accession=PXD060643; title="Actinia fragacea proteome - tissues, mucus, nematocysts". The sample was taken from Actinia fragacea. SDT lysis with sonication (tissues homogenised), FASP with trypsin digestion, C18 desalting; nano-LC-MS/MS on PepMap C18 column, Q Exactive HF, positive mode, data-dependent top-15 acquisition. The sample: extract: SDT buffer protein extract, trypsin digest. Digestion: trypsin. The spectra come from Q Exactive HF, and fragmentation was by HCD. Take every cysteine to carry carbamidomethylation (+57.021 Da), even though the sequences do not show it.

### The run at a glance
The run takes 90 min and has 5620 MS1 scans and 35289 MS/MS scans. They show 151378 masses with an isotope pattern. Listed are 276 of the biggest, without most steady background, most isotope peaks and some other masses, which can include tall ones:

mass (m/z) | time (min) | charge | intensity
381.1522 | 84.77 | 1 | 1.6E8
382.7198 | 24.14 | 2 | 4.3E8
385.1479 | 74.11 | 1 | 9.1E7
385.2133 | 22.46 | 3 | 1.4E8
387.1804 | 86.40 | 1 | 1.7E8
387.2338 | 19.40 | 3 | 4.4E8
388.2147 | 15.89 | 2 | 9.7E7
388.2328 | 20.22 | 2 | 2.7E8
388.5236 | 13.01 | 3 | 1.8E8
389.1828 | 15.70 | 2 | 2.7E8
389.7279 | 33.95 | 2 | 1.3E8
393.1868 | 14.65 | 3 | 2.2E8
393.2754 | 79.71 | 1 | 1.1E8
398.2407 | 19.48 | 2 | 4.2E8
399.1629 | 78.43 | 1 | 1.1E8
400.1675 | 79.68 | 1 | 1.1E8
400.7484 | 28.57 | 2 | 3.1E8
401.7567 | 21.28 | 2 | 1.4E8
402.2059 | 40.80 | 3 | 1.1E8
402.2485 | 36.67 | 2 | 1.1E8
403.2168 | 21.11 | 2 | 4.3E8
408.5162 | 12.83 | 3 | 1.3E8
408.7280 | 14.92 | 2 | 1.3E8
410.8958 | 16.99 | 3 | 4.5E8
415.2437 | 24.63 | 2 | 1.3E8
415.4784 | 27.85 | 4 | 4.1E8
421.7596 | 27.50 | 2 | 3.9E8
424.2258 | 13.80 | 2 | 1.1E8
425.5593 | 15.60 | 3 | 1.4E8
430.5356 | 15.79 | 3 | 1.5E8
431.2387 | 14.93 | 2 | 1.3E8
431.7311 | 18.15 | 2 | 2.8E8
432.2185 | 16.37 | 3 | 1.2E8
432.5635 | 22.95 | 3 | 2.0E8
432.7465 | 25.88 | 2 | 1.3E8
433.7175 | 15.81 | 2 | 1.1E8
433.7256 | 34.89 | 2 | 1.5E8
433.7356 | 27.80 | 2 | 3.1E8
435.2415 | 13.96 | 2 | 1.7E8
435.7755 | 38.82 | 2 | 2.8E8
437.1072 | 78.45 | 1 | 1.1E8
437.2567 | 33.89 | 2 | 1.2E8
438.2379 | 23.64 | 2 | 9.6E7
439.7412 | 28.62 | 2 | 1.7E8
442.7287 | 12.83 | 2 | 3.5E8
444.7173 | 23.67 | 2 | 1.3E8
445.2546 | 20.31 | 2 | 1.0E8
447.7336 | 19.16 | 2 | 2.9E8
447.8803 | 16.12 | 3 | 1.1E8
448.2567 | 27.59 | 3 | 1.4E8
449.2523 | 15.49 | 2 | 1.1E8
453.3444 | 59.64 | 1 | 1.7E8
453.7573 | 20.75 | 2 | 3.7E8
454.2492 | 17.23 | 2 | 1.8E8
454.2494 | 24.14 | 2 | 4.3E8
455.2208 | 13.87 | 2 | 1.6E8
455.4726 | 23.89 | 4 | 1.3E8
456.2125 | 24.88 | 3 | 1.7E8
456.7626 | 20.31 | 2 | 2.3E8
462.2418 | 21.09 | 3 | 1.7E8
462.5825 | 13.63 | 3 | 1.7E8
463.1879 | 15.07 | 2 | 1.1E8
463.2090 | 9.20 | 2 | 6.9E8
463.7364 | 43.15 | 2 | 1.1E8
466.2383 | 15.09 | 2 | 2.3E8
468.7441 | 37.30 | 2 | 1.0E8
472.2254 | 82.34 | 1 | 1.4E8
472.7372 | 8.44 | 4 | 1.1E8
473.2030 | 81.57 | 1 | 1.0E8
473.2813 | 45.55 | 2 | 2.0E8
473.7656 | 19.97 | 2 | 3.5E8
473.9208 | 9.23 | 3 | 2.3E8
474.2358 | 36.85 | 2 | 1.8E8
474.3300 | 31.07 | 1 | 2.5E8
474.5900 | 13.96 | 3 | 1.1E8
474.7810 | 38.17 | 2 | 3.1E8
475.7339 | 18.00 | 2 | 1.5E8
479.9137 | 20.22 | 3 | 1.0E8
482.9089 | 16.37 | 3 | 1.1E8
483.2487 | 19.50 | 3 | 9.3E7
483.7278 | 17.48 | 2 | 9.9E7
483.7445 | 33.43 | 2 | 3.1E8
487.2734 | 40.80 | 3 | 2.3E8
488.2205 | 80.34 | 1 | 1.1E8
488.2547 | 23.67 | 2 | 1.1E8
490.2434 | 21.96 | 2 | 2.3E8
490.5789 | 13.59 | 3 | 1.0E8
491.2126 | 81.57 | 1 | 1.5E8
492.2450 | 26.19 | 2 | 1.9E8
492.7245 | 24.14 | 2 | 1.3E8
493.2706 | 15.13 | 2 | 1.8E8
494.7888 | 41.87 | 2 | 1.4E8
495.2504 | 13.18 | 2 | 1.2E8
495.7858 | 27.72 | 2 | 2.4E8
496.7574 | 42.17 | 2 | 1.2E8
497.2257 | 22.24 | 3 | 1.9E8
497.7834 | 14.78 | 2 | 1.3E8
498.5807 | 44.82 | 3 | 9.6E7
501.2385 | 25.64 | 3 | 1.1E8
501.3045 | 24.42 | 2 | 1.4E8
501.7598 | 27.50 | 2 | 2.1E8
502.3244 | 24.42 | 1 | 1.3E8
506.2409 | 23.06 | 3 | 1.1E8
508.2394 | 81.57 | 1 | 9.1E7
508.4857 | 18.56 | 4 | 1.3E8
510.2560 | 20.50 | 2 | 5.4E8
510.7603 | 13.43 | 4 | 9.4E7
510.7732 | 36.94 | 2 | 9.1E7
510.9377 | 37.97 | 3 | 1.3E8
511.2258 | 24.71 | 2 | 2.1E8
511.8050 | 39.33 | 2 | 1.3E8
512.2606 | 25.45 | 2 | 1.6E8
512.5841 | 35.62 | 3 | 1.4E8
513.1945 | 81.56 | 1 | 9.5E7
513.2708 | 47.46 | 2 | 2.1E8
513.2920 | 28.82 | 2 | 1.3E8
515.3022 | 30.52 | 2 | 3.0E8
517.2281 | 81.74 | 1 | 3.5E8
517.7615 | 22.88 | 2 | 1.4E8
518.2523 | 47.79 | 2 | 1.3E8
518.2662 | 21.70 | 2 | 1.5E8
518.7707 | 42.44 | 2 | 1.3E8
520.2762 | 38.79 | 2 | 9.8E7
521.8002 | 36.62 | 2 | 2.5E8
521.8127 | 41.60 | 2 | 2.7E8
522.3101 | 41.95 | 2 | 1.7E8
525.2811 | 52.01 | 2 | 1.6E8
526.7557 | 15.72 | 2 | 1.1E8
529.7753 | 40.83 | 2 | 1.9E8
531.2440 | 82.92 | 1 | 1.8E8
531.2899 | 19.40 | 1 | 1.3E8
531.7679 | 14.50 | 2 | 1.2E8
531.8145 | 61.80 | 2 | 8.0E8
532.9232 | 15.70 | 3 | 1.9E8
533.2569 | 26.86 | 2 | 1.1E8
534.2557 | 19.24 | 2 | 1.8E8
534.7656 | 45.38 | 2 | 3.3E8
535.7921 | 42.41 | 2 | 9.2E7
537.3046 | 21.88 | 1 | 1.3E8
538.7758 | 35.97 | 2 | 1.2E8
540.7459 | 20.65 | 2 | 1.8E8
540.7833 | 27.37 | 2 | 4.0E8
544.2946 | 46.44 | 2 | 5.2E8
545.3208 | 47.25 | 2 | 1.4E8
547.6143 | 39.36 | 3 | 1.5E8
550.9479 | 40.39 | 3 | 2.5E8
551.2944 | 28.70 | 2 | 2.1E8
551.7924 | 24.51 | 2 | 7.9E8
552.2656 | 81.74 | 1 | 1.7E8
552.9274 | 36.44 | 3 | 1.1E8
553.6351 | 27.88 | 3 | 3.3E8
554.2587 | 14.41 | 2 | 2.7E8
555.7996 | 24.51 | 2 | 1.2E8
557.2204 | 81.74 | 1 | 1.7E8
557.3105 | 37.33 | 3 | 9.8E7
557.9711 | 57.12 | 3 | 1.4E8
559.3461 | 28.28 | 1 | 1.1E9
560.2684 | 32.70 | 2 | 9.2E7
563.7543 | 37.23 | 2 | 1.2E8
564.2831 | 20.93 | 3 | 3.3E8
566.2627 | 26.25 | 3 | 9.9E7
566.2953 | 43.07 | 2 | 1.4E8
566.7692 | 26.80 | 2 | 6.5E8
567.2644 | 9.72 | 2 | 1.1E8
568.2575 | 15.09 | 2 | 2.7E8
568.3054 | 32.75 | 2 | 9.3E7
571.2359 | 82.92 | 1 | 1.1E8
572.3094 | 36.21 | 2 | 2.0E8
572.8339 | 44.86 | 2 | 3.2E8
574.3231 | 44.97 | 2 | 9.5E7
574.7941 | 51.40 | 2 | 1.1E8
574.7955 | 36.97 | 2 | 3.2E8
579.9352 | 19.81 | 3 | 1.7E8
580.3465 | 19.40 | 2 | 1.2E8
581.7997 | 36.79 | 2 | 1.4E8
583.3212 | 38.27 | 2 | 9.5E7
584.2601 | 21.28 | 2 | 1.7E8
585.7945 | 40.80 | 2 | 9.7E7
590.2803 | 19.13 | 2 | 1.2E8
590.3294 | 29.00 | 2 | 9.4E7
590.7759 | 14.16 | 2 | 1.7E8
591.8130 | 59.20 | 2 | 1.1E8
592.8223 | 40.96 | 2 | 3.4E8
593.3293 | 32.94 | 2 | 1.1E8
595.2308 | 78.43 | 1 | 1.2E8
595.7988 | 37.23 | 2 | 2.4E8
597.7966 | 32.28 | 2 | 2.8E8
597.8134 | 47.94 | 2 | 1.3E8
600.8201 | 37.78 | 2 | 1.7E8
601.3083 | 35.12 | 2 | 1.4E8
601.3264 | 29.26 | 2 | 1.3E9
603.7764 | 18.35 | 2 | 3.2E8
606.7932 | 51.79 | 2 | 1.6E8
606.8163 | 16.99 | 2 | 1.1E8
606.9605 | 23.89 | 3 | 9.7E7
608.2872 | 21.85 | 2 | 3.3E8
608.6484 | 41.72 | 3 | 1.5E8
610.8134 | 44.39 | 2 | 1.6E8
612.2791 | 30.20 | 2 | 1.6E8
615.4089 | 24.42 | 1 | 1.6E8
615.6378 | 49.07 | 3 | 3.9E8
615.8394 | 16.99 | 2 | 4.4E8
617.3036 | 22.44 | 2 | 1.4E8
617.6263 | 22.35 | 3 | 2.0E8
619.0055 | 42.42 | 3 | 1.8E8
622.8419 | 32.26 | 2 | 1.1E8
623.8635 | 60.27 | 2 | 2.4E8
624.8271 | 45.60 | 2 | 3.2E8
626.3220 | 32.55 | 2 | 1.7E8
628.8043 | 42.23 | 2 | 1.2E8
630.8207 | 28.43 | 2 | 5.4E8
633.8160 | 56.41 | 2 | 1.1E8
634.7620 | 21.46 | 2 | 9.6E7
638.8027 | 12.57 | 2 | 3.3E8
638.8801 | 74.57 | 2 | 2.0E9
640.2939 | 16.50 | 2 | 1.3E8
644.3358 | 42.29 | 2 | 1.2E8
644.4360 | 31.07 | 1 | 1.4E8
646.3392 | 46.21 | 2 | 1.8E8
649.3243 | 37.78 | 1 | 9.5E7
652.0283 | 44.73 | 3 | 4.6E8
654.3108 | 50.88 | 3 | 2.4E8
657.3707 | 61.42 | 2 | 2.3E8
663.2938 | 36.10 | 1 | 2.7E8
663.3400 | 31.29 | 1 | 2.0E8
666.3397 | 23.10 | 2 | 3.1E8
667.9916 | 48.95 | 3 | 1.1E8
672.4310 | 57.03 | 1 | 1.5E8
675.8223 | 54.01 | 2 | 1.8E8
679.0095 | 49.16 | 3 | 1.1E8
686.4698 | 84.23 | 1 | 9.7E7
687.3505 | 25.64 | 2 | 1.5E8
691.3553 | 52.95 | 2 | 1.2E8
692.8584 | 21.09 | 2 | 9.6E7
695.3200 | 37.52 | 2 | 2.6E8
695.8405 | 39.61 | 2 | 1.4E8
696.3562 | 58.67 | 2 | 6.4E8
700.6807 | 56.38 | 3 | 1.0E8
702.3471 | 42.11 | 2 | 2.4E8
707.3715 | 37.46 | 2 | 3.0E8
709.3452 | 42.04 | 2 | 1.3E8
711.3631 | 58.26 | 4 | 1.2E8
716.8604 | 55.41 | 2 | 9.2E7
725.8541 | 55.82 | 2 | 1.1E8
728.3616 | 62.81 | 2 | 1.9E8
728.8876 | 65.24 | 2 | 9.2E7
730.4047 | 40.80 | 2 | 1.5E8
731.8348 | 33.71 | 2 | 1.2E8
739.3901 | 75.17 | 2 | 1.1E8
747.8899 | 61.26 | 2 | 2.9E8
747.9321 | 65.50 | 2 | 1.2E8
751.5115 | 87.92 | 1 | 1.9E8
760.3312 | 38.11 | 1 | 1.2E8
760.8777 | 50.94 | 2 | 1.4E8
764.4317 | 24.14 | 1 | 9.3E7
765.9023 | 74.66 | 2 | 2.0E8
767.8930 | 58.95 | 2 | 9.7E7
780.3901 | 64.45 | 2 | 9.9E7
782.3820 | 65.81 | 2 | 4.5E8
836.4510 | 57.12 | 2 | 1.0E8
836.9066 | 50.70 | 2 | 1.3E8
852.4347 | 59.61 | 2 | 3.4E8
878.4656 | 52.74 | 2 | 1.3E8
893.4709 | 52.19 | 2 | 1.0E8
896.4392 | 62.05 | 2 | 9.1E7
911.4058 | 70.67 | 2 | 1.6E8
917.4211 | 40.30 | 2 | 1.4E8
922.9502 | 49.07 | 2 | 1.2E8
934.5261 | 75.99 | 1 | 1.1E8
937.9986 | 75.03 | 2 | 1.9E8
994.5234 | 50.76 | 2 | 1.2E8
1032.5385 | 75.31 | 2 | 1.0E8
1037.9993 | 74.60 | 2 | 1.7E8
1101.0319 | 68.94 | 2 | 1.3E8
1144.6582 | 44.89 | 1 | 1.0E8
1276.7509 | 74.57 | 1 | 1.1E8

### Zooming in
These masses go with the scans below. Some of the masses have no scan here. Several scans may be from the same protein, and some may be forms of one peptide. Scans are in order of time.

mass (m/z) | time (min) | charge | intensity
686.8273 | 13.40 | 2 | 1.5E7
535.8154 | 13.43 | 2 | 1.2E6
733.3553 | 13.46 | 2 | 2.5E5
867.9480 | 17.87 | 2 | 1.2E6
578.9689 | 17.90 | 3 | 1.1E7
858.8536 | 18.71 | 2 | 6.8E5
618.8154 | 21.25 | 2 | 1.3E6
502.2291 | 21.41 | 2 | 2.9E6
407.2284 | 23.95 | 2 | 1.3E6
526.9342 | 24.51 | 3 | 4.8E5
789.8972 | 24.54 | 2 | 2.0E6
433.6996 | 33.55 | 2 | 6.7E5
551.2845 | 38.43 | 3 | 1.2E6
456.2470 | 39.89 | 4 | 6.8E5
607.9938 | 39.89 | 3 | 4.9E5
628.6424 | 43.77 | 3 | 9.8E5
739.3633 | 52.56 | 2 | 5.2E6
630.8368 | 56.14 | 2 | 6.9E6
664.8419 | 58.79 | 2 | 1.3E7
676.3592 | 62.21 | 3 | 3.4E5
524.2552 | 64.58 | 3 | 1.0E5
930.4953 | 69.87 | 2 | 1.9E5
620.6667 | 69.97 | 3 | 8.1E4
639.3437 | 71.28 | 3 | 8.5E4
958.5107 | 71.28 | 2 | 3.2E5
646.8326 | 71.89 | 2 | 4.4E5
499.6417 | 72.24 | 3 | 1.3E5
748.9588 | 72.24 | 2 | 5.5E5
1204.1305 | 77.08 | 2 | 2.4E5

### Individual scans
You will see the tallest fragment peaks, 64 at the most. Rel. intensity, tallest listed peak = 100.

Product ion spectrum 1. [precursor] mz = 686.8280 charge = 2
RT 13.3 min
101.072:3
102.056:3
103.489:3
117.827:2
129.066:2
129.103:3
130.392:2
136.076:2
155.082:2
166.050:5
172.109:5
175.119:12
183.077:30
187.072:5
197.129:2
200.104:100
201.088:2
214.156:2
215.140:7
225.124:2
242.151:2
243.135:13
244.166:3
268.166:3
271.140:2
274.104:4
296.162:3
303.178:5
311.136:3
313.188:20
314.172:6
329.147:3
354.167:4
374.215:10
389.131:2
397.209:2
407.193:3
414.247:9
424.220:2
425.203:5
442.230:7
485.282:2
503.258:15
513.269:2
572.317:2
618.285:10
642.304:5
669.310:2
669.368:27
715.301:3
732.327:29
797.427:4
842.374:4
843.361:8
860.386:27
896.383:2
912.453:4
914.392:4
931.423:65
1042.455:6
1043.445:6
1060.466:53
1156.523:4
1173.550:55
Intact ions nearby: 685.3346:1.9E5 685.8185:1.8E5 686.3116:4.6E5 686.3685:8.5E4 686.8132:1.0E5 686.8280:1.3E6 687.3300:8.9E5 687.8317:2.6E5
Fragment matches: nothing assigned
Leading candidate: no confident match

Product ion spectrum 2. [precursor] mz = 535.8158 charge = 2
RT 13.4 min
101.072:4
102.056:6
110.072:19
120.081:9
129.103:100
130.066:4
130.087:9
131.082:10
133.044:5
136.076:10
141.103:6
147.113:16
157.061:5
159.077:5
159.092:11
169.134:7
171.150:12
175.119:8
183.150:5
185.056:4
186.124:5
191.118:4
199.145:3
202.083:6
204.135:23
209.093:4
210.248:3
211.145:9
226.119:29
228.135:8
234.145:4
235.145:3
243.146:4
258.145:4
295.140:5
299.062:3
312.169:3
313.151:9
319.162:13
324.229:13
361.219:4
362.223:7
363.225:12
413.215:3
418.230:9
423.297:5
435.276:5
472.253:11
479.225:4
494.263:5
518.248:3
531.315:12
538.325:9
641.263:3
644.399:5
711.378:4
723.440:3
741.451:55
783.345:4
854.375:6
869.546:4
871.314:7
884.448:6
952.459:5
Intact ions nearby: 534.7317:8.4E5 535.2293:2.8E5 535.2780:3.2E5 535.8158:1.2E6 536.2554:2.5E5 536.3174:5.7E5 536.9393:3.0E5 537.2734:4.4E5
Fragment matches:
ion	m/z
y1 +K	147.113
y2 +G	204.135
y3 +D	319.162
y4 +V	418.230
y5 +L	531.315
y6 +I	644.399
y7 +P	741.451
y8 +K	869.546
y8²⁺	435.276
b2 +SN	202.083
y1-H2O	129.103
y1-NH3	130.087
y2-H2O	186.124
y7-H2O	723.440
y7-H2O²⁺	362.223
b2-NH3	185.056
b3-H2O	312.169
b3-NH3	313.151
int(PIL)	324.229
int(PILV)	423.297
int(PILVD)	538.325
Leading candidate: SNKPILVDGK
Certainty: high, 99%

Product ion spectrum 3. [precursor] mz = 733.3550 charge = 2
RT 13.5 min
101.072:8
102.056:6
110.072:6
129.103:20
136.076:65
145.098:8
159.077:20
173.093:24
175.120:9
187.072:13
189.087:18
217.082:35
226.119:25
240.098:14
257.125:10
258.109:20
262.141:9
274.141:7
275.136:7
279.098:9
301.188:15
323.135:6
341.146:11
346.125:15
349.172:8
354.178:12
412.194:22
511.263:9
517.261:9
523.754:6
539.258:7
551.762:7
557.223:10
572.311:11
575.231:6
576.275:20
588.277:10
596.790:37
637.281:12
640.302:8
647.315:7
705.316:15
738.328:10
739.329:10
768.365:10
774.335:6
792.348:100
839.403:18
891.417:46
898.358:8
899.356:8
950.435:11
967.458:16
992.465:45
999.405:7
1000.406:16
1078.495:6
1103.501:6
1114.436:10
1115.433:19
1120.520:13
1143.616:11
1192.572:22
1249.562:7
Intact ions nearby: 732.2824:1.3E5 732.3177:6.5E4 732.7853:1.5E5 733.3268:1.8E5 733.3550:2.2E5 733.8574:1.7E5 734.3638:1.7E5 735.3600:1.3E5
Fragment matches:
ion	m/z
y2 +QQ	275.136
y3 +H	412.194
y4 +V	511.263
y5 +E	640.302
y6 +Q	768.365
y7 +A	839.403
y8 +Q	967.458
y10 +PQ	1192.572
y10²⁺	596.790
y11²⁺ +T	647.315
b2 +TA	173.093
b3 +T	274.141
y2-H2O	257.125
y2-NH3	258.109
y8-NH3	950.435
y9-NH3	1078.495
y9-H2O²⁺	539.258
y10-NH3²⁺	588.277
a2	145.098
int(PQQ)	354.178
immonium Q	101.072
immonium E	102.056
immonium H	110.072
Leading candidate: TATPQQAQEVHQQ
Certainty: high, 99%

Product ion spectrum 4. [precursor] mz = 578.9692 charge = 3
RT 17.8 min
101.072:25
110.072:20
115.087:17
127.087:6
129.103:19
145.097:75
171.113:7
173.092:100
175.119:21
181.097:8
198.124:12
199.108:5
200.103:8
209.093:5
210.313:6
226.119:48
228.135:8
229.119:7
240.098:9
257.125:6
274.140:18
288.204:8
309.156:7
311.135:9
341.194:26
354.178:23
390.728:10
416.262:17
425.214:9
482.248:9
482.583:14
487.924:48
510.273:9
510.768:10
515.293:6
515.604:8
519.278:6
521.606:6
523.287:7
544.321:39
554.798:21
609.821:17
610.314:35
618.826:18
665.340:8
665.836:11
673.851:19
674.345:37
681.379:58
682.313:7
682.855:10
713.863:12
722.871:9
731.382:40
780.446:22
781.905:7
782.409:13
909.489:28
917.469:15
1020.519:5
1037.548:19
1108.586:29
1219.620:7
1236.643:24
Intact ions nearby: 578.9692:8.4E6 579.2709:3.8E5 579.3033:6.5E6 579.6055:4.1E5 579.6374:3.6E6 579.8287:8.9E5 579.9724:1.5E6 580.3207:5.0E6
Relative to scan 3, the neutral mass is about 269.19 Da heavier. The peaks in common include scan 3's b2 and b3. Shifted by that mass: scan 3's y2 to 544.321 (y4 here), y3 to 681.379 (y5 here), y4 to 780.446 (y6 here), y5 to 909.489 (y7 here), y6 to 1037.548 (y8 here).
Fragment matches:
ion	m/z
y1 +R	175.119
y2 +L	288.204
y3 +Q	416.262
y4 +Q	544.321
y5 +H	681.379
y5²⁺	341.194
y6 +V	780.446
y6²⁺	390.728
y7 +E	909.489
y8 +Q	1037.548
y8²⁺	519.278
y9 +A	1108.586
y9²⁺	554.798
y10 +Q	1236.643
y10²⁺	618.826
y11²⁺ +Q	682.855
y12²⁺ +P	731.382
y12³⁺	487.924
y13²⁺ +T	781.905
y13³⁺	521.606
b2 +TA	173.092
b3 +T	274.140
y8-NH3	1020.519
y8-H2O²⁺	510.273
y8-NH3²⁺	510.768
y10-NH3	1219.620
y10-H2O²⁺	609.821
y10-NH3²⁺	610.314
y11-H2O²⁺	673.851
y11-NH3²⁺	674.345
y12-NH3²⁺	722.871
a2	145.097
int(TP-CO)	171.113
int(TP-H2O)	181.097
int(PQ-CO)	198.124
int(TP)	199.108
int(QA)	200.103
int(PQ)	226.119
int(EV)	229.119
int(QQ)	257.125
int(PQQ)	354.178
int(PQQA)	425.214
int(PQQAQE)	682.313
immonium Q	101.072
immonium H	110.072
Leading candidate: TATPQQAQEVHQQLR
Certainty: high, 99%

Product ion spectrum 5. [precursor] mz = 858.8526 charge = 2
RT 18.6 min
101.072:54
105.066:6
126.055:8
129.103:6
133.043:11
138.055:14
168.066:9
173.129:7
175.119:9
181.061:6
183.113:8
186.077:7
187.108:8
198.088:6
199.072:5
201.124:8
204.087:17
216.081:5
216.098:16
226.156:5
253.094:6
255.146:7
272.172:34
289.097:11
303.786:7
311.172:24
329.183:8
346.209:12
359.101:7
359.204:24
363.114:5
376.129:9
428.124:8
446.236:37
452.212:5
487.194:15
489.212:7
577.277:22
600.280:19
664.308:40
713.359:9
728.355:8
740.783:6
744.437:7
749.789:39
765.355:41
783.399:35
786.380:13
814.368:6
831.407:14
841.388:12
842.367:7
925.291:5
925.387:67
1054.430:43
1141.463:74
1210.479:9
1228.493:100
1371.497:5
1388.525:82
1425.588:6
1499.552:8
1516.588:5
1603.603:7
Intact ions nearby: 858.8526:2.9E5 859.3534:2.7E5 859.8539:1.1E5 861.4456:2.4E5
Fragment matches:
ion	m/z
y1 +R	175.119
y2 +P	272.172
y3 +S	359.204
y4 +S	446.236
y5 +M	577.277
y6 +S	664.308
y7 +T	765.355
y8 +C	925.387
y9 +E	1054.430
y10 +S	1141.463
y11 +S	1228.493
y12 +C	1388.525
y13 +Q	1516.588
y14 +S	1603.603
b2 +LS	201.124
b3 +Q	329.183
b4 +C	489.212
y2-NH3	255.146
y11-H2O	1210.479
y12-NH3	1371.497
y13-NH3	1499.552
y13-H2O²⁺	749.789
b2-H2O	183.113
b3-H2O	311.172
a2	173.129
int(SQ-H2O)	198.088
int(SQ)	216.098
int(QC)	289.097
int(SQC)	376.129
immonium Q	101.072
immonium C(cam)	133.043
Leading candidate: LSQCSSECTSMSSPR
Certainty: high, 99%

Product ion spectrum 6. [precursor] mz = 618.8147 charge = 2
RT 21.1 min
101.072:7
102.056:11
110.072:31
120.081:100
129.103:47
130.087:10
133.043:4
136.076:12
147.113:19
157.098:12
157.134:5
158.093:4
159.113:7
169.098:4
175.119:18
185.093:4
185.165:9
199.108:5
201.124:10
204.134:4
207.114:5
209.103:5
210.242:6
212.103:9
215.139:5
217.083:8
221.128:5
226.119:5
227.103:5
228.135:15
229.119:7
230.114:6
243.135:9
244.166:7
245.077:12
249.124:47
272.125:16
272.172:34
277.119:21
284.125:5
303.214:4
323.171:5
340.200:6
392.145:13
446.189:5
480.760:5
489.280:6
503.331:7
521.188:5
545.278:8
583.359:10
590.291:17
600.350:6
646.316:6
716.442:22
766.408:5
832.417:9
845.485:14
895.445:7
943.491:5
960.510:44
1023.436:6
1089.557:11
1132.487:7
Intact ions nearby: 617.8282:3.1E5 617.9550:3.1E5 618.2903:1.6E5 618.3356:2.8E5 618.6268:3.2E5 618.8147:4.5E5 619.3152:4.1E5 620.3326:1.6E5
Fragment matches: nothing assigned
Leading candidate: unknown

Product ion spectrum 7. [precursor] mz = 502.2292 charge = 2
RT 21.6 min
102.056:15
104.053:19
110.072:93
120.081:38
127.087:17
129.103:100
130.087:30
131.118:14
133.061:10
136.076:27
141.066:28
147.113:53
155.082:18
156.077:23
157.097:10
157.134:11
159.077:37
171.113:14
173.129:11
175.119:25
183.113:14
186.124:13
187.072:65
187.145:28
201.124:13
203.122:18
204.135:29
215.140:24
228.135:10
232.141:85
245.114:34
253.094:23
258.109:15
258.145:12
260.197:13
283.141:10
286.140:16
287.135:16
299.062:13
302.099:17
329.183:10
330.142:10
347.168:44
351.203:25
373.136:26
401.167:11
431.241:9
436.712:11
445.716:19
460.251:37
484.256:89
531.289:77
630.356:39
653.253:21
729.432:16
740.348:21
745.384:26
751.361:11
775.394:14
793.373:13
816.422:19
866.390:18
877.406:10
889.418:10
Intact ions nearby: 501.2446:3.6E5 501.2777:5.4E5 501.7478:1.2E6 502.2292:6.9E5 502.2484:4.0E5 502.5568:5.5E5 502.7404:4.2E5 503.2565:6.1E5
Fragment matches:
ion	m/z
y1 +K	147.113
y2 +G	204.135
y3 +F	351.203
y7	751.361
y8 +D	866.390
b2 +HD	253.094
b6	653.253
y1-H2O	129.103
y1-NH3	130.087
y2-H2O	186.124
int(DGL)	286.140
int(DGLD)	401.167
immonium H	110.072
immonium F	120.081
Leading candidate: HDGLDDFGK
Certainty: high, 99%

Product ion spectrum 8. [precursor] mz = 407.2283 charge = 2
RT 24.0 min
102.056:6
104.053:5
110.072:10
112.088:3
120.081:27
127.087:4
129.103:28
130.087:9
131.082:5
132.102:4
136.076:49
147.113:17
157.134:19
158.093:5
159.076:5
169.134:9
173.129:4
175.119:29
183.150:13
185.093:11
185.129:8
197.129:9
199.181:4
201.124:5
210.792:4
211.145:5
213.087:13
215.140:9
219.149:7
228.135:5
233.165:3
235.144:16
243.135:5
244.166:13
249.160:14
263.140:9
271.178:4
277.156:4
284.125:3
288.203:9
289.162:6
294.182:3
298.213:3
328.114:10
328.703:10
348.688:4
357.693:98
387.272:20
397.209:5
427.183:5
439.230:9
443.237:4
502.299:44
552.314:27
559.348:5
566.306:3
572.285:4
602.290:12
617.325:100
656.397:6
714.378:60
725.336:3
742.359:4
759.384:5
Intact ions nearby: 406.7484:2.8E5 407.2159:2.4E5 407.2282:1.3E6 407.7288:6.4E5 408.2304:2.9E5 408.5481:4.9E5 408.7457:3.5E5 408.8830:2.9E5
Fragment matches:
ion	m/z
y1 +R	175.119
y2 +L	288.203
y3 +V	387.272
y4 +D	502.299
y5 +D	617.325
y6 +P	714.378
y6²⁺	357.693
b2 +VP	197.129
b4 +DD	427.183
y1-NH3	158.093
y2-NH3	271.178
y6-H2O²⁺	348.688
a2	169.134
int(PD-CO)	185.093
int(PD)	213.087
int(PDD)	328.114
immonium R-NH3	112.088
Leading candidate: VPDDVLR
Certainty: high, 99%

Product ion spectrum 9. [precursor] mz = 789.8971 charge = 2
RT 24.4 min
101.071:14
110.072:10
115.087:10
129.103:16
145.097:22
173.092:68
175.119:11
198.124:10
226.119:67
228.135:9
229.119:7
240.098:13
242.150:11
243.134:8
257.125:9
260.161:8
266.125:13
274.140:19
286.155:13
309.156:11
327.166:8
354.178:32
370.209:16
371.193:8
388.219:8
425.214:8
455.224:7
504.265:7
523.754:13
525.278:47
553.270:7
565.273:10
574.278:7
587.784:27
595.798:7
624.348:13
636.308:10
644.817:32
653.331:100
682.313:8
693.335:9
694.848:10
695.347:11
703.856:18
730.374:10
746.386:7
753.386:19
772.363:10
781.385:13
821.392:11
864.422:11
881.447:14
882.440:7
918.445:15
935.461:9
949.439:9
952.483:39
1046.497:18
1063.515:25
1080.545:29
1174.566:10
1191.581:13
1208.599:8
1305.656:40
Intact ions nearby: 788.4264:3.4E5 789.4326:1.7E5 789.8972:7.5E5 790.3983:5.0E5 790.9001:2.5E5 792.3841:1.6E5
Relative to scan 3, this peptide measures about 113.08 Da heavier. Recurring here: scan 3's b2 and b3. Moved by the same mass: that scan's y2 to 388.219 (y3 here), y3 to 525.278 (y4 here), y4 to 624.348 (y5 here), y5 to 753.386 (y6 here), y6 to 881.447 (y7 here).
Fragment matches:
ion	m/z
y2 +QL	260.161
y3 +Q	388.219
y4 +H	525.278
y5 +V	624.348
y6 +E	753.386
y7 +Q	881.447
y8 +A	952.483
y9 +Q	1080.545
y10 +Q	1208.599
y11 +P	1305.656
y11²⁺	653.331
y12²⁺ +T	703.856
b2 +TA	173.092
b3 +T	274.140
b4 +P	371.193
b11	1191.581
y2-H2O	242.150
y2-NH3	243.134
y3-H2O	370.209
y7-NH3	864.422
y8-NH3	935.461
y9-NH3	1063.515
y10-H2O²⁺	595.798
y11-NH3²⁺	644.817
y12-H2O²⁺	694.848
y12-NH3²⁺	695.347
y13-H2O²⁺	730.374
b11-NH3²⁺	587.784
a2	145.097
prec-NH3²⁺	781.385
int(PQ-CO)	198.124
int(PQ)	226.119
int(EV)	229.119
int(QQ)	257.125
int(HQ)	266.125
int(TPQ-H2O)	309.156
int(TPQ)	327.166
int(PQQ)	354.178
int(PQQA)	425.214
int(TPQQ)	455.224
int(PQQAQ)	553.270
int(PQQAQE)	682.313
immonium Q	101.071
immonium H	110.072
Leading candidate: TATPQQAQEVHQQL
Certainty: high, 99%

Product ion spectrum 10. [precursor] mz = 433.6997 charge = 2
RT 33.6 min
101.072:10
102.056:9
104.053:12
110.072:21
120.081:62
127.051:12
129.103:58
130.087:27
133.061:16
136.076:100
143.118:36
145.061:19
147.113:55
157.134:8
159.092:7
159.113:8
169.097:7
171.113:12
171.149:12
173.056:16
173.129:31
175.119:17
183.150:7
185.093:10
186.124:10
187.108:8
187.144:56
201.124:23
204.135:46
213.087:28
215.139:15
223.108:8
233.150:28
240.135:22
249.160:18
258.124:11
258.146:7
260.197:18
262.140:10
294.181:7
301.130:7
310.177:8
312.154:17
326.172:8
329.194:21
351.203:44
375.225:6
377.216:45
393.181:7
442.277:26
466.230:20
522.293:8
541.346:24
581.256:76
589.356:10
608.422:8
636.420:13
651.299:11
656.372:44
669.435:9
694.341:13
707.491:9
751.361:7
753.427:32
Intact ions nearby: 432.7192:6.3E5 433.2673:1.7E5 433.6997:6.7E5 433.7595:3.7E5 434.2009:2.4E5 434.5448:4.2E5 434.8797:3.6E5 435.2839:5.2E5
Relative to scan 7, the neutral mass is about 137.06 Da lighter. Recurring here: that scan's y1, y2, y3 and y7.
Fragment matches:
ion	m/z
y1 +K	147.113
y2 +G	204.135
y3 +F	351.203
y4 +D	466.230
y5 +D	581.256
y6 +L	694.341
y7 +G	751.361
b2 +DG	173.056
y1-H2O	129.103
y1-NH3	130.087
y2-H2O	186.124
y2-NH3	187.108
a2	145.061
a3	258.146
immonium F	120.081
Leading candidate: DGLDDFGK
Certainty: high, 99%

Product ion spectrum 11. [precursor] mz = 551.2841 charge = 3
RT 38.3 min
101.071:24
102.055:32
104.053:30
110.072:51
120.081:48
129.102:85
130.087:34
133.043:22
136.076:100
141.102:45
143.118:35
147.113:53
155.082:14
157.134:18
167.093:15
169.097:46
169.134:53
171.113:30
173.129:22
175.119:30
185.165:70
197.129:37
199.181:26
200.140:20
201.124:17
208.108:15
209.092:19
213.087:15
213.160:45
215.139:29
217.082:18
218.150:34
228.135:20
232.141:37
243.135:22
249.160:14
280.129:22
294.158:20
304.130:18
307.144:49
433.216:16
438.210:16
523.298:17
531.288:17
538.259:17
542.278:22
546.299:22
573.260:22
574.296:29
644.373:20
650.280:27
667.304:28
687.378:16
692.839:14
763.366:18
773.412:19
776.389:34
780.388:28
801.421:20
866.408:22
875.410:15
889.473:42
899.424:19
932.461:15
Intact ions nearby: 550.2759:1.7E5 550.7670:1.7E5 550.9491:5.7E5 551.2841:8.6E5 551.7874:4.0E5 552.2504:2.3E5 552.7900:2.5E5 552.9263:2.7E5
Fragment matches:
ion	m/z
y1 +K	147.113
y2 +C	307.144
y8	899.424
b2 +AP	169.097
y1-H2O	129.102
y1-NH3	130.087
a2	141.102
immonium H	110.072
immonium F	120.081
immonium C(cam)	133.043
immonium Y	136.076
Leading candidate: APVIFSHSSAYALCK picked at isotope +1
Certainty: medium, 65%

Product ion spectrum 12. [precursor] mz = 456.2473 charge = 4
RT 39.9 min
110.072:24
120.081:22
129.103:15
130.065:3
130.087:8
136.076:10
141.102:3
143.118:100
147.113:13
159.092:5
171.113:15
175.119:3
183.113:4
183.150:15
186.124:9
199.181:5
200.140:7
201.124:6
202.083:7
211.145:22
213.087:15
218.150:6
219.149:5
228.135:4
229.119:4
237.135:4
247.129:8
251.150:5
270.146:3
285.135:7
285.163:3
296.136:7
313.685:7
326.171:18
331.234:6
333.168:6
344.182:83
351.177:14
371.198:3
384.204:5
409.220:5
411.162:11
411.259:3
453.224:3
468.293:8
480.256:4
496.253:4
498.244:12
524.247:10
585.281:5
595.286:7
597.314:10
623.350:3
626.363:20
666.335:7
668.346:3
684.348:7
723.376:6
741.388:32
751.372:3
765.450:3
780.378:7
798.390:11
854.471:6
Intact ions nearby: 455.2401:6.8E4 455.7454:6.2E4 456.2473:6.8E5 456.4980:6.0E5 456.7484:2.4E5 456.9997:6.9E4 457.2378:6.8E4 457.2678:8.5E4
Fragment matches:
ion	m/z
y1 +K	147.113
y2 +A	218.150
y3 +I	331.234
y4 +H	468.293
y6 +GT	626.363
y6²⁺	313.685
y7 +D	741.388
y7²⁺	371.198
y8 +I	854.471
y13³⁺	480.256
b2 +GL	171.113
b6	668.346
y1-H2O	129.103
y1-NH3	130.087
y2-H2O	200.140
y2-NH3	201.124
y7-H2O	723.376
a2	143.118
int(SN)	202.083
int(LN)	228.135
int(ID)	229.119
int(VH)	237.135
int(HI)	251.150
int(HF)	285.135
int(GTH)	296.136
int(NVH)	351.177
int(VHF)	384.204
int(GTHI)	409.220
int(DGTH)	411.162
int(NVHF)	498.244
immonium H	110.072
immonium F	120.081
Leading candidate: GLNVHFVSNIDGTHIAK
Certainty: high, 99%

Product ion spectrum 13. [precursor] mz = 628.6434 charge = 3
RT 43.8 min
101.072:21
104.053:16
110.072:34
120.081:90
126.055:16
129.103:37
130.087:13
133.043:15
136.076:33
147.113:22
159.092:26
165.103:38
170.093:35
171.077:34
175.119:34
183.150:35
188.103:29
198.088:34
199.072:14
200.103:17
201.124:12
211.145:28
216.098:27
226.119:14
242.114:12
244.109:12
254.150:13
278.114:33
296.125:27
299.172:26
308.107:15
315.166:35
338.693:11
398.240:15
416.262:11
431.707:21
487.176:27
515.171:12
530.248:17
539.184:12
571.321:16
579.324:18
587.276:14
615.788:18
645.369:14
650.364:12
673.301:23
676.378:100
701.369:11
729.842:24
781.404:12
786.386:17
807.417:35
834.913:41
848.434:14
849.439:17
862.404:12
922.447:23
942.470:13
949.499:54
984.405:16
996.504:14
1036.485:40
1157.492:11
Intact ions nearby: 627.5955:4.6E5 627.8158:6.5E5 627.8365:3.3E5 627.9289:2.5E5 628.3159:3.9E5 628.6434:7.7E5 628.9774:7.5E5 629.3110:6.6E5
Fragment matches:
ion	m/z
y1 +R	175.119
y3 +QI	416.262
y4 +Y	579.324
y5 +P	676.378
y5²⁺	338.693
y6 +M	807.417
y7 +D	922.447
y8 +N	1036.485
y9²⁺ +H	587.276
y10²⁺ +G	615.788
y11²⁺ +D	673.301
y12²⁺ +I	729.842
y13²⁺ +L	786.386
y14²⁺ +P	834.913
b2 +QS	216.098
b8	848.434
b2-H2O	198.088
b2-NH3	199.072
b3-NH3	296.125
b10-H2O²⁺	530.248
a1	101.072
a2	188.103
int(PL-CO)	183.150
int(PL)	211.145
immonium M	104.053
immonium H	110.072
immonium Y	136.076
Leading candidate: QSPLIDGHNDMPYQIR
Certainty: high, 99%

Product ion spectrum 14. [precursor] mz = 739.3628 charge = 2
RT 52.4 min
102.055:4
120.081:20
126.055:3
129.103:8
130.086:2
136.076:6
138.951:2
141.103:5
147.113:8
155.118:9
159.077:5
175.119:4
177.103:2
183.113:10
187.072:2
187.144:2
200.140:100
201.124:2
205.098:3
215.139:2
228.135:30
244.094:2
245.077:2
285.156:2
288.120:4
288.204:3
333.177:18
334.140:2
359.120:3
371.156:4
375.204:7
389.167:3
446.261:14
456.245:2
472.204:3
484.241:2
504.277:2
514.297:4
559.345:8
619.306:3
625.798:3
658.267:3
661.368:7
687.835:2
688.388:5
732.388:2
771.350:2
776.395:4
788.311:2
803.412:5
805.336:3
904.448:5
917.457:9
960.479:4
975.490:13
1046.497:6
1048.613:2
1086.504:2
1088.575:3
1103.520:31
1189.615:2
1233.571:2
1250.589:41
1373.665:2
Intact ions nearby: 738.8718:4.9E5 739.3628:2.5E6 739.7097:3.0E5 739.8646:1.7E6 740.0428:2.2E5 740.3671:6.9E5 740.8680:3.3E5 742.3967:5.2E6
Fragment matches:
ion	m/z
y1 +K	147.113
y3 +GE	333.177
y4 +I	446.261
y5 +L	559.345
y6 +E	688.388
y7 +D	803.412
y8 +N	917.457
y9 +E	1046.497
y10 +G	1103.520
y11 +F	1250.589
y11²⁺	625.798
b2 +NI	228.135
b3 +F	375.204
y1-H2O	129.103
y1-NH3	130.086
y10-NH3	1086.504
y11-NH3	1233.571
a2	200.140
int(GE-CO)	159.077
int(FG-CO)	177.103
int(GE)	187.072
int(FG)	205.098
int(EN)	244.094
int(DE)	245.077
int(FGE)	334.140
int(END)	359.120
int(NDEL)	472.204
immonium E	102.055
immonium F	120.081
Leading candidate: NIFGENDELIGEK
Certainty: high, 99%
Apparently also in the isolation window: VKSEVLDEQDINNLDESLR, charge 3, m/z 739.37; its peaks: y1 175.119, y2 288.204, y4 504.277, y5 619.306, y6 732.388, y8 960.479

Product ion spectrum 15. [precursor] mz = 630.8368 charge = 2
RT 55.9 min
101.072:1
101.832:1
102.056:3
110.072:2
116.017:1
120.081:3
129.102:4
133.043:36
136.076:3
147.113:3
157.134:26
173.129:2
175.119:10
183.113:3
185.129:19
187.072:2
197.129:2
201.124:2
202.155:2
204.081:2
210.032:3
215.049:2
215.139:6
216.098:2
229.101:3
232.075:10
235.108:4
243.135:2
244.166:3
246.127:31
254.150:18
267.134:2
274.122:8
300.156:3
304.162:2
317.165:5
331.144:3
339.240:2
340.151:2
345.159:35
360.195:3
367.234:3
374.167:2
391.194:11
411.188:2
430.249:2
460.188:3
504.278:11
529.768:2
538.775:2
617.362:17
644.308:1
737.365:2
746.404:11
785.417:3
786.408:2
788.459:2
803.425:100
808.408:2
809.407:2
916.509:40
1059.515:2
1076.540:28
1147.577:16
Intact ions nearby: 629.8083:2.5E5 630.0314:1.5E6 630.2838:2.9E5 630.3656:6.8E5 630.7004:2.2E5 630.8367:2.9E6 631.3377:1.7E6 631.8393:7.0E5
Fragment matches:
ion	m/z
y1 +R	175.119
y2 +E	304.162
y3 +S	391.194
y4 +L	504.278
y5 +L	617.362
y6 +E	746.404
y7 +G	803.425
y8 +I	916.509
y9 +C	1076.540
y9²⁺	538.775
y10 +A	1147.577
b2 +IA	185.129
b3 +C	345.159
b6 +IGE	644.308
y3-NH3	374.167
y7-H2O	785.417
y9-NH3	1059.515
y9-H2O²⁺	529.768
a2	157.134
a3	317.165
int(LS-CO)	173.129
int(LS-H2O)	183.113
int(GE)	187.072
int(LS)	201.124
int(AC-CO)	204.081
int(EL-CO)	215.139
int(AC)	232.075
int(EL)	243.135
int(CI-CO)	246.127
int(CI)	274.122
int(IGE)	300.156
int(CIG)	331.144
int(CIGE)	460.188
immonium E	102.056
immonium C(cam)	133.043
Leading candidate: IACIGELLSER
Certainty: high, 99%

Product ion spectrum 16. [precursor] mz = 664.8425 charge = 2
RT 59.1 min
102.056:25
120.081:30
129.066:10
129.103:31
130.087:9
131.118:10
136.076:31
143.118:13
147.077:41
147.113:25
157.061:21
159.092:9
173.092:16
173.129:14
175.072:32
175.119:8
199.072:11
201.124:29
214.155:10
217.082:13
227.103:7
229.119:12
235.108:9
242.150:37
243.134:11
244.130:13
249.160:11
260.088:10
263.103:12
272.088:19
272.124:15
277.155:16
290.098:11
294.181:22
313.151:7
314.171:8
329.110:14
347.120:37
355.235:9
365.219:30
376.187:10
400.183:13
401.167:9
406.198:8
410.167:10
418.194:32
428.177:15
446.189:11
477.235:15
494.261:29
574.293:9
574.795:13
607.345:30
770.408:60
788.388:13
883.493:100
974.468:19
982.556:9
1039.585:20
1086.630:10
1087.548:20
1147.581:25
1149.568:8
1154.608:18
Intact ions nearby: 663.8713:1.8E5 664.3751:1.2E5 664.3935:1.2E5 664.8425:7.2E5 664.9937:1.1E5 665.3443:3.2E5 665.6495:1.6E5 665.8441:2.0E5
Fragment matches: nothing assigned
Leading candidate: unassigned

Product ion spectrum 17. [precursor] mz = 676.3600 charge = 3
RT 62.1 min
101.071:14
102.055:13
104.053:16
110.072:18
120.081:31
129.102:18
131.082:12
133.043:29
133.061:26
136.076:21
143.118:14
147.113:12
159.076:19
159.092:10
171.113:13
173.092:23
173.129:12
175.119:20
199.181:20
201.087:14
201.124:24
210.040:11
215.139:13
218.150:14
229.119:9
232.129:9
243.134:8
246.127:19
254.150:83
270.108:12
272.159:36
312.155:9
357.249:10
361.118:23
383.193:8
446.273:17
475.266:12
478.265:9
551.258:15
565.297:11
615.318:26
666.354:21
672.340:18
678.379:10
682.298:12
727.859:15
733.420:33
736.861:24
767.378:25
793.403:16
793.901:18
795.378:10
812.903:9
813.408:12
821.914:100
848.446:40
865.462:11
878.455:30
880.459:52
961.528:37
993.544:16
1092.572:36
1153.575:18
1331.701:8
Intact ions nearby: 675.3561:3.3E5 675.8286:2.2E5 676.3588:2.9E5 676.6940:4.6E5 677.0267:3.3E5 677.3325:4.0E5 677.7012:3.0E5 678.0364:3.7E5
Fragment matches:
ion	m/z
y1 +R	175.119
y4 +GTL	446.273
y7 +SSL	733.420
y8 +D	848.446
y9 +I	961.528
y10 +M	1092.572
y11²⁺ +H	615.318
y13²⁺ +GG	672.340
y14²⁺ +E	736.861
y15²⁺ +L	793.403
y16²⁺ +G	821.914
y17²⁺ +I	878.455
b2 +AS	159.076
b3 +L	272.159
y14-H2O²⁺	727.859
y16-H2O²⁺	812.903
y16-NH3²⁺	813.408
b3-H2O	254.150
a2	131.082
int(IG-CO)	143.118
int(IG)	171.113
int(SL-CO)	173.129
int(SL)	201.124
int(TL)	215.139
int(ID)	229.119
int(LE)	243.134
immonium E	102.055
immonium M	104.053
immonium H	110.072
y15²⁺ 13C	793.901
Leading candidate: ASLIGLEGGHMIDSSLGTLR
Certainty: high, 99%

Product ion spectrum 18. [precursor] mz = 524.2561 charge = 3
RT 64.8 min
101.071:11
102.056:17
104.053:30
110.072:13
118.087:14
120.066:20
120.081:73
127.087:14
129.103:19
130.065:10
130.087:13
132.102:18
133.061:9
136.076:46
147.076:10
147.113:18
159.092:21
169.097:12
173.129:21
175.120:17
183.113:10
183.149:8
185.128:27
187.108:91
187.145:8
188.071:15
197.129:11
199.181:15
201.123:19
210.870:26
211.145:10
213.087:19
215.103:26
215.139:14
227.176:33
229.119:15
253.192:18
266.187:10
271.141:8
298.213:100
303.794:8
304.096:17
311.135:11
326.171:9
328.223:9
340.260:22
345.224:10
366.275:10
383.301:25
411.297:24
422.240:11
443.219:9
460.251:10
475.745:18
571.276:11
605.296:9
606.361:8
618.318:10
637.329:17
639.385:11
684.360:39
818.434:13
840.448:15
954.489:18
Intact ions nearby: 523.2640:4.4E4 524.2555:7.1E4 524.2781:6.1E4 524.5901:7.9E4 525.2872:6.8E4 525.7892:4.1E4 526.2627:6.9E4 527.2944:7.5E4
Fragment matches:
ion	m/z
y1 +R	175.120
y3 +HM	443.219
y4 +Q	571.276
y5 +L	684.360
y7 +GV	840.448
y8 +N	954.489
b2 +DV	215.103
a2	187.108
int(VNG)	271.141
int(MGD)	304.096
immonium Q	101.071
immonium M	104.053
immonium H	110.072
Leading candidate: DVMGDVNGVLQHMR
Certainty: fairly high, 90%

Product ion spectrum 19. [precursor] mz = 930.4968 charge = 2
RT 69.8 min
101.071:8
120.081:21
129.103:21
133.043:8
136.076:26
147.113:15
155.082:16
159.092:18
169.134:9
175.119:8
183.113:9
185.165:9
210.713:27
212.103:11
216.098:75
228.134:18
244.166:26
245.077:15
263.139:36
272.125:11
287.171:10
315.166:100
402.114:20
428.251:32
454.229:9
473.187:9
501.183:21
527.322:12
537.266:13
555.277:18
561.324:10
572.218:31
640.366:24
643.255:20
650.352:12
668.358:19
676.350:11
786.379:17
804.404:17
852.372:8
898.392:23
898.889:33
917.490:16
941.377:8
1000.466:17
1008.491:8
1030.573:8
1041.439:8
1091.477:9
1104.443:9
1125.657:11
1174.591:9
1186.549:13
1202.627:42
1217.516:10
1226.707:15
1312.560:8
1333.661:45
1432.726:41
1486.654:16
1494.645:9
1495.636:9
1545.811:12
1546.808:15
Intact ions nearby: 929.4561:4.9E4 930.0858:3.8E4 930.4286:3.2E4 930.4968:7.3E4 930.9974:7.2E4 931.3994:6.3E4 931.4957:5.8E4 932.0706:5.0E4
Fragment matches:
ion	m/z
y1 +K	147.113
y5	561.324
y6 +D	676.350
y7 +Q	804.404
y8 +I	917.490
y9 +L	1030.573
y11 +GD	1202.627
y12 +M	1333.661
y13 +V	1432.726
y14 +I	1545.811
b2 +TN	216.098
b3 +V	315.166
b4 +I	428.251
b5 +V	527.322
y1-H2O	129.103
a3	287.171
immonium Q	101.071
y14 13C	1546.808
Leading candidate: TNVIVMGDLIQDTDVVK
Certainty: high, 99%

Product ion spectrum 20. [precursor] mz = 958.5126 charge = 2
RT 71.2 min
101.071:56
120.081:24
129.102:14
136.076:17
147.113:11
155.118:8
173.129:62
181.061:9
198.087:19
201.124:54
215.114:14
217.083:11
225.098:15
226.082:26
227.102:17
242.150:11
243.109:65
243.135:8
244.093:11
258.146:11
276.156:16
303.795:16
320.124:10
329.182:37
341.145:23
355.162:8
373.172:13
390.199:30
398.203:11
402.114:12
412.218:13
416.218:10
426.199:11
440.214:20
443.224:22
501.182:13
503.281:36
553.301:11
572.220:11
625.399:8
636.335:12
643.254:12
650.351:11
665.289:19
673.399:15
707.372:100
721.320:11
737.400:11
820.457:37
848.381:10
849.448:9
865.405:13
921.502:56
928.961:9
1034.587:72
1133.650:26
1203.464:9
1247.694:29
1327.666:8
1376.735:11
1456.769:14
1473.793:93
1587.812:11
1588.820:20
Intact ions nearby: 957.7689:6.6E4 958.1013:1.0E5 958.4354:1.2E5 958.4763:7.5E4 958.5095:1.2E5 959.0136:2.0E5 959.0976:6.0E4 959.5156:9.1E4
Fragment matches:
ion	m/z
y1 +K	147.113
y2 +E	276.156
y3 +N	390.199
y4 +L	503.281
y5 +F	650.351
y6 +G	707.372
y7 +I	820.457
y8 +T	921.502
y9 +L	1034.587
y10 +V	1133.650
y11 +N	1247.694
y12 +E	1376.735
y13 +P	1473.793
y13²⁺	737.400
b2 +SI	201.124
b3 +Q	329.182
b4 +N	443.224
y1-H2O	129.102
y2-H2O	258.146
y3-NH3	373.172
y13-NH3	1456.769
y15-H2O²⁺	849.448
b4-NH3	426.199
b8-NH3	865.405
a2	173.129
int(QN-CO)	215.114
int(EN-H2O)	226.082
int(PE)	227.102
int(IQ)	242.150
int(QN)	243.109
int(EN)	244.093
int(NPE)	341.145
int(PENV)	440.214
int(PENVL)	553.301
immonium Q	101.071
immonium F	120.081
Leading candidate: SIQNPENVLTIGFLNEK
Certainty: high, 99%

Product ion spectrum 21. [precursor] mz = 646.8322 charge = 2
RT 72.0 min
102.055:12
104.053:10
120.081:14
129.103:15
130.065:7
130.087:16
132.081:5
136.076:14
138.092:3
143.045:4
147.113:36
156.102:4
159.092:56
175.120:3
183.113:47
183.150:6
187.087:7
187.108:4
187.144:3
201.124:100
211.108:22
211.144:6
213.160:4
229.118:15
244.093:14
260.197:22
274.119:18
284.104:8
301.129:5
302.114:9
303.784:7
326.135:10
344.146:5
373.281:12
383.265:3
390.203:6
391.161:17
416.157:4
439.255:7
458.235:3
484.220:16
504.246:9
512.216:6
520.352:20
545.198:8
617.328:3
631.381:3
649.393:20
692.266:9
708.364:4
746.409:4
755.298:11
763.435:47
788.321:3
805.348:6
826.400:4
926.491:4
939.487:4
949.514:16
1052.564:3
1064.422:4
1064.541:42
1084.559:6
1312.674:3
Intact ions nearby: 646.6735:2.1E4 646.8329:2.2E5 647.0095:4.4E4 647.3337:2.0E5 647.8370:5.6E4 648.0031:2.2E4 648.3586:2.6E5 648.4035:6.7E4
Fragment matches:
ion	m/z
y1 +K	147.113
y2 +I	260.197
y3 +L	373.281
y4 +F	520.352
y5 +E	649.393
y6 +N	763.435
y7 +W	949.514
y8 +D	1064.541
b2 +EV	229.118
b3 +D	344.146
y1-H2O	129.103
y1-NH3	130.087
y5-H2O	631.381
y6-NH3	746.409
b2-H2O	211.108
b3-H2O	326.135
b4-H2O	512.216
b6-H2O	755.298
a1	102.055
a2	201.124
int(NE)	244.093
int(DW-CO)	274.119
int(WN)	301.129
int(DW)	302.114
int(EFL)	390.203
int(NEF)	391.161
int(DWN)	416.157
int(NEFL)	504.246
int(DWNE)	545.198
immonium F	120.081
immonium W	159.092
Leading candidate: EVDWNEFLIK
Certainty: high, 99%

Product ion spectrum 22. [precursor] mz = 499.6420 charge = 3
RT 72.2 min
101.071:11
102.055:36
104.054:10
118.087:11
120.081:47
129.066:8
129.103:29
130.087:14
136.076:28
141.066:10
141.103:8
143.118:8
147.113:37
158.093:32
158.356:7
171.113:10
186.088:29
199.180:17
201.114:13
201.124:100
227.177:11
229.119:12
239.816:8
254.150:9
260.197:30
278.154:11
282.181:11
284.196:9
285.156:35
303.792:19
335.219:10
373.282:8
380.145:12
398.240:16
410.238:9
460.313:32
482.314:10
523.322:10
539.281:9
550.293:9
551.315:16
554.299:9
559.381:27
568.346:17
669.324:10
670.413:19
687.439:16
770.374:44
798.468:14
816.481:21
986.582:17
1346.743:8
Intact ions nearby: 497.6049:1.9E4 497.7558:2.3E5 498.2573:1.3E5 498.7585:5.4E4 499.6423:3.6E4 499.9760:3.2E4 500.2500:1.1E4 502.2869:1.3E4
Fragment matches:
ion	m/z
y1 +K	147.113
y2 +I	260.197
y3 +I	373.282
y4 +S	460.313
y5 +V	559.381
y6 +Q	687.439
y7 +E	816.481
y9 +GL	986.582
b2 +NA	186.088
b3 +V	285.156
b4 +L	398.240
b6 +LG	568.346
y1-H2O	129.103
y1-NH3	130.087
y6-NH3	670.413
y6-H2O²⁺	335.219
y7-H2O	798.468
b6-NH3	551.315
a2	158.093
int(AV-CO)	143.118
int(AV)	171.113
int(LL-CO)	199.180
int(SI)	201.124
int(LL)	227.177
int(AVL)	284.196
immonium Q	101.071
immonium E	102.055
Leading candidate: NAVLLGLEQVSIIK
Certainty: high, 99%

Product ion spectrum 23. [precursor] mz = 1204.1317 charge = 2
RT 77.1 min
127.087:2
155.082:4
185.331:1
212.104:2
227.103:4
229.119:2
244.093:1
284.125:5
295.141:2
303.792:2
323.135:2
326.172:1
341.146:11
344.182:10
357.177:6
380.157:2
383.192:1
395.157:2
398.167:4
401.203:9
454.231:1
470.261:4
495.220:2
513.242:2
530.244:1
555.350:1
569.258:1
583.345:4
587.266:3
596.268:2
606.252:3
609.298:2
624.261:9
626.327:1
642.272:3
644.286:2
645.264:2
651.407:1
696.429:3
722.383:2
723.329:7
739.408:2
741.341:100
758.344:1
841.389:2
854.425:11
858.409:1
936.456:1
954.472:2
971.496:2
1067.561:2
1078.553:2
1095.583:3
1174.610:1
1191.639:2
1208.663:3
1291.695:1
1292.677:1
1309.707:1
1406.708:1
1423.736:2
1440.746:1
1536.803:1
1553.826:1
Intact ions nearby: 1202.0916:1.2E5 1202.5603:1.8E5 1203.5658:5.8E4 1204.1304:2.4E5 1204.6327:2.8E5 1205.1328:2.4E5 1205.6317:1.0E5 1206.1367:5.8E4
Fragment matches: nothing assigned
Leading candidate: no confident match

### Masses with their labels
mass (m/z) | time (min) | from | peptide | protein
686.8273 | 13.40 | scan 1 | unknown | -
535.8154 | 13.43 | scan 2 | SNKPILVDGK | Glucose-6-phosphate isomerase (A0A6P8HIW4)
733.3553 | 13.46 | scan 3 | TATPQQAQEVHQQ | Triosephosphate isomerase (A0A6P8IS64)
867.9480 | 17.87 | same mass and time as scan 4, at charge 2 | TATPQQAQEVHQQLR | Triosephosphate isomerase (A0A6P8IS64)
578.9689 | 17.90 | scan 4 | TATPQQAQEVHQQLR | Triosephosphate isomerase (A0A6P8IS64)
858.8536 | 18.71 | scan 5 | LSQCSSECTSMSSPR | Uncharacterized protein LOC116289304 (A0A6P8H6N1)
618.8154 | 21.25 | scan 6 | unknown | -
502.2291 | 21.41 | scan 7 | HDGLDDFGK | Dipeptidase (A0A6P8IF66)
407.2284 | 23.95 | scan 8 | VPDDVLR | Dipeptidase (A0A6P8IF66)
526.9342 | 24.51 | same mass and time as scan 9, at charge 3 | TATPQQAQEVHQQL | Triosephosphate isomerase (A0A6P8IS64)
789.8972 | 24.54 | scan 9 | TATPQQAQEVHQQL | Triosephosphate isomerase (A0A6P8IS64)
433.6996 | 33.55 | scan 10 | DGLDDFGK | Dipeptidase (A0A6P8IF66)
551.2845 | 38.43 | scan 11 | APVIFSHSSAYALCK picked at isotope +1 (uncertain) | Dipeptidase (A0A6P8IF66), if the peptide is right
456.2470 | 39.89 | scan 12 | GLNVHFVSNIDGTHIAK | Glucose-6-phosphate isomerase (A0A6P8HIW4)
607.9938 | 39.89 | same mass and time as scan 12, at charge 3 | GLNVHFVSNIDGTHIAK | Glucose-6-phosphate isomerase (A0A6P8HIW4)
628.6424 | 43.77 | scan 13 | QSPLIDGHNDMPYQIR | Dipeptidase (A0A6P8IF66)
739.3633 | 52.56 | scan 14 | NIFGENDELIGEK | Triosephosphate isomerase (A0A6P8IS64)
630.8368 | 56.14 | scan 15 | IACIGELLSER | Triosephosphate isomerase (A0A6P8IS64)
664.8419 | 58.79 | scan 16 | unknown | -
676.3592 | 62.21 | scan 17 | ASLIGLEGGHMIDSSLGTLR | Dipeptidase (A0A6P8IF66)
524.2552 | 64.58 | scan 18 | DVMGDVNGVLQHMR | Glucose-6-phosphate isomerase (A0A6P8HIW4)
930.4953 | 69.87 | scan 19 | TNVIVMGDLIQDTDVVK | 5'-nucleotidase (A0A6P8IMA7)
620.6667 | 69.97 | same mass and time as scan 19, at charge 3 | TNVIVMGDLIQDTDVVK | 5'-nucleotidase (A0A6P8IMA7)
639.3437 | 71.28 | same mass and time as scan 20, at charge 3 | SIQNPENVLTIGFLNEK | 5'-nucleotidase (A0A6P8IMA7)
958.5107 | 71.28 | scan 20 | SIQNPENVLTIGFLNEK | 5'-nucleotidase (A0A6P8IMA7)
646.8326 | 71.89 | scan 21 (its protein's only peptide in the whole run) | EVDWNEFLIK | Golgin subfamily A member 6-like protein 3 (A0A6P8J7W7) (rests on one peptide)
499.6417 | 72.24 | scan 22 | NAVLLGLEQVSIIK | Dipeptidase (A0A6P8IF66)
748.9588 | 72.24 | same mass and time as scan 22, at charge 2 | NAVLLGLEQVSIIK | Dipeptidase (A0A6P8IF66)
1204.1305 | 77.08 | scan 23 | unknown | -

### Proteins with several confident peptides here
- Scans 2, 12 and 18: 3 peptides of Glucose-6-phosphate isomerase (LOC116289815, A0A6P8HIW4, Actinia tenebrosa). These scans cover residues 119-142 and 190-206 of its 565 residues.
- Scans 3, 4, 9, 14 and 15: 5 peptides of Triosephosphate isomerase (LOC116304410, A0A6P8IS64, Actinia tenebrosa). These scans cover residues 99-111, 123-133 and 174-188 of its 247 residues.
- Scans 7, 8, 10, 13, 17 and 22: 6 peptides of Dipeptidase (LOC116300606, A0A6P8IF66, Actinia tenebrosa). These scans cover residues 39-54, 100-113, 142-161, 193-201 and 252-258 of its 409 residues. Scan 11 may belong here too.
- Scans 19 and 20: 2 peptides of 5'-nucleotidase (LOC116302708, A0A6P8IMA7, Actinia tenebrosa). These scans cover residues 263-296 of its 331 residues.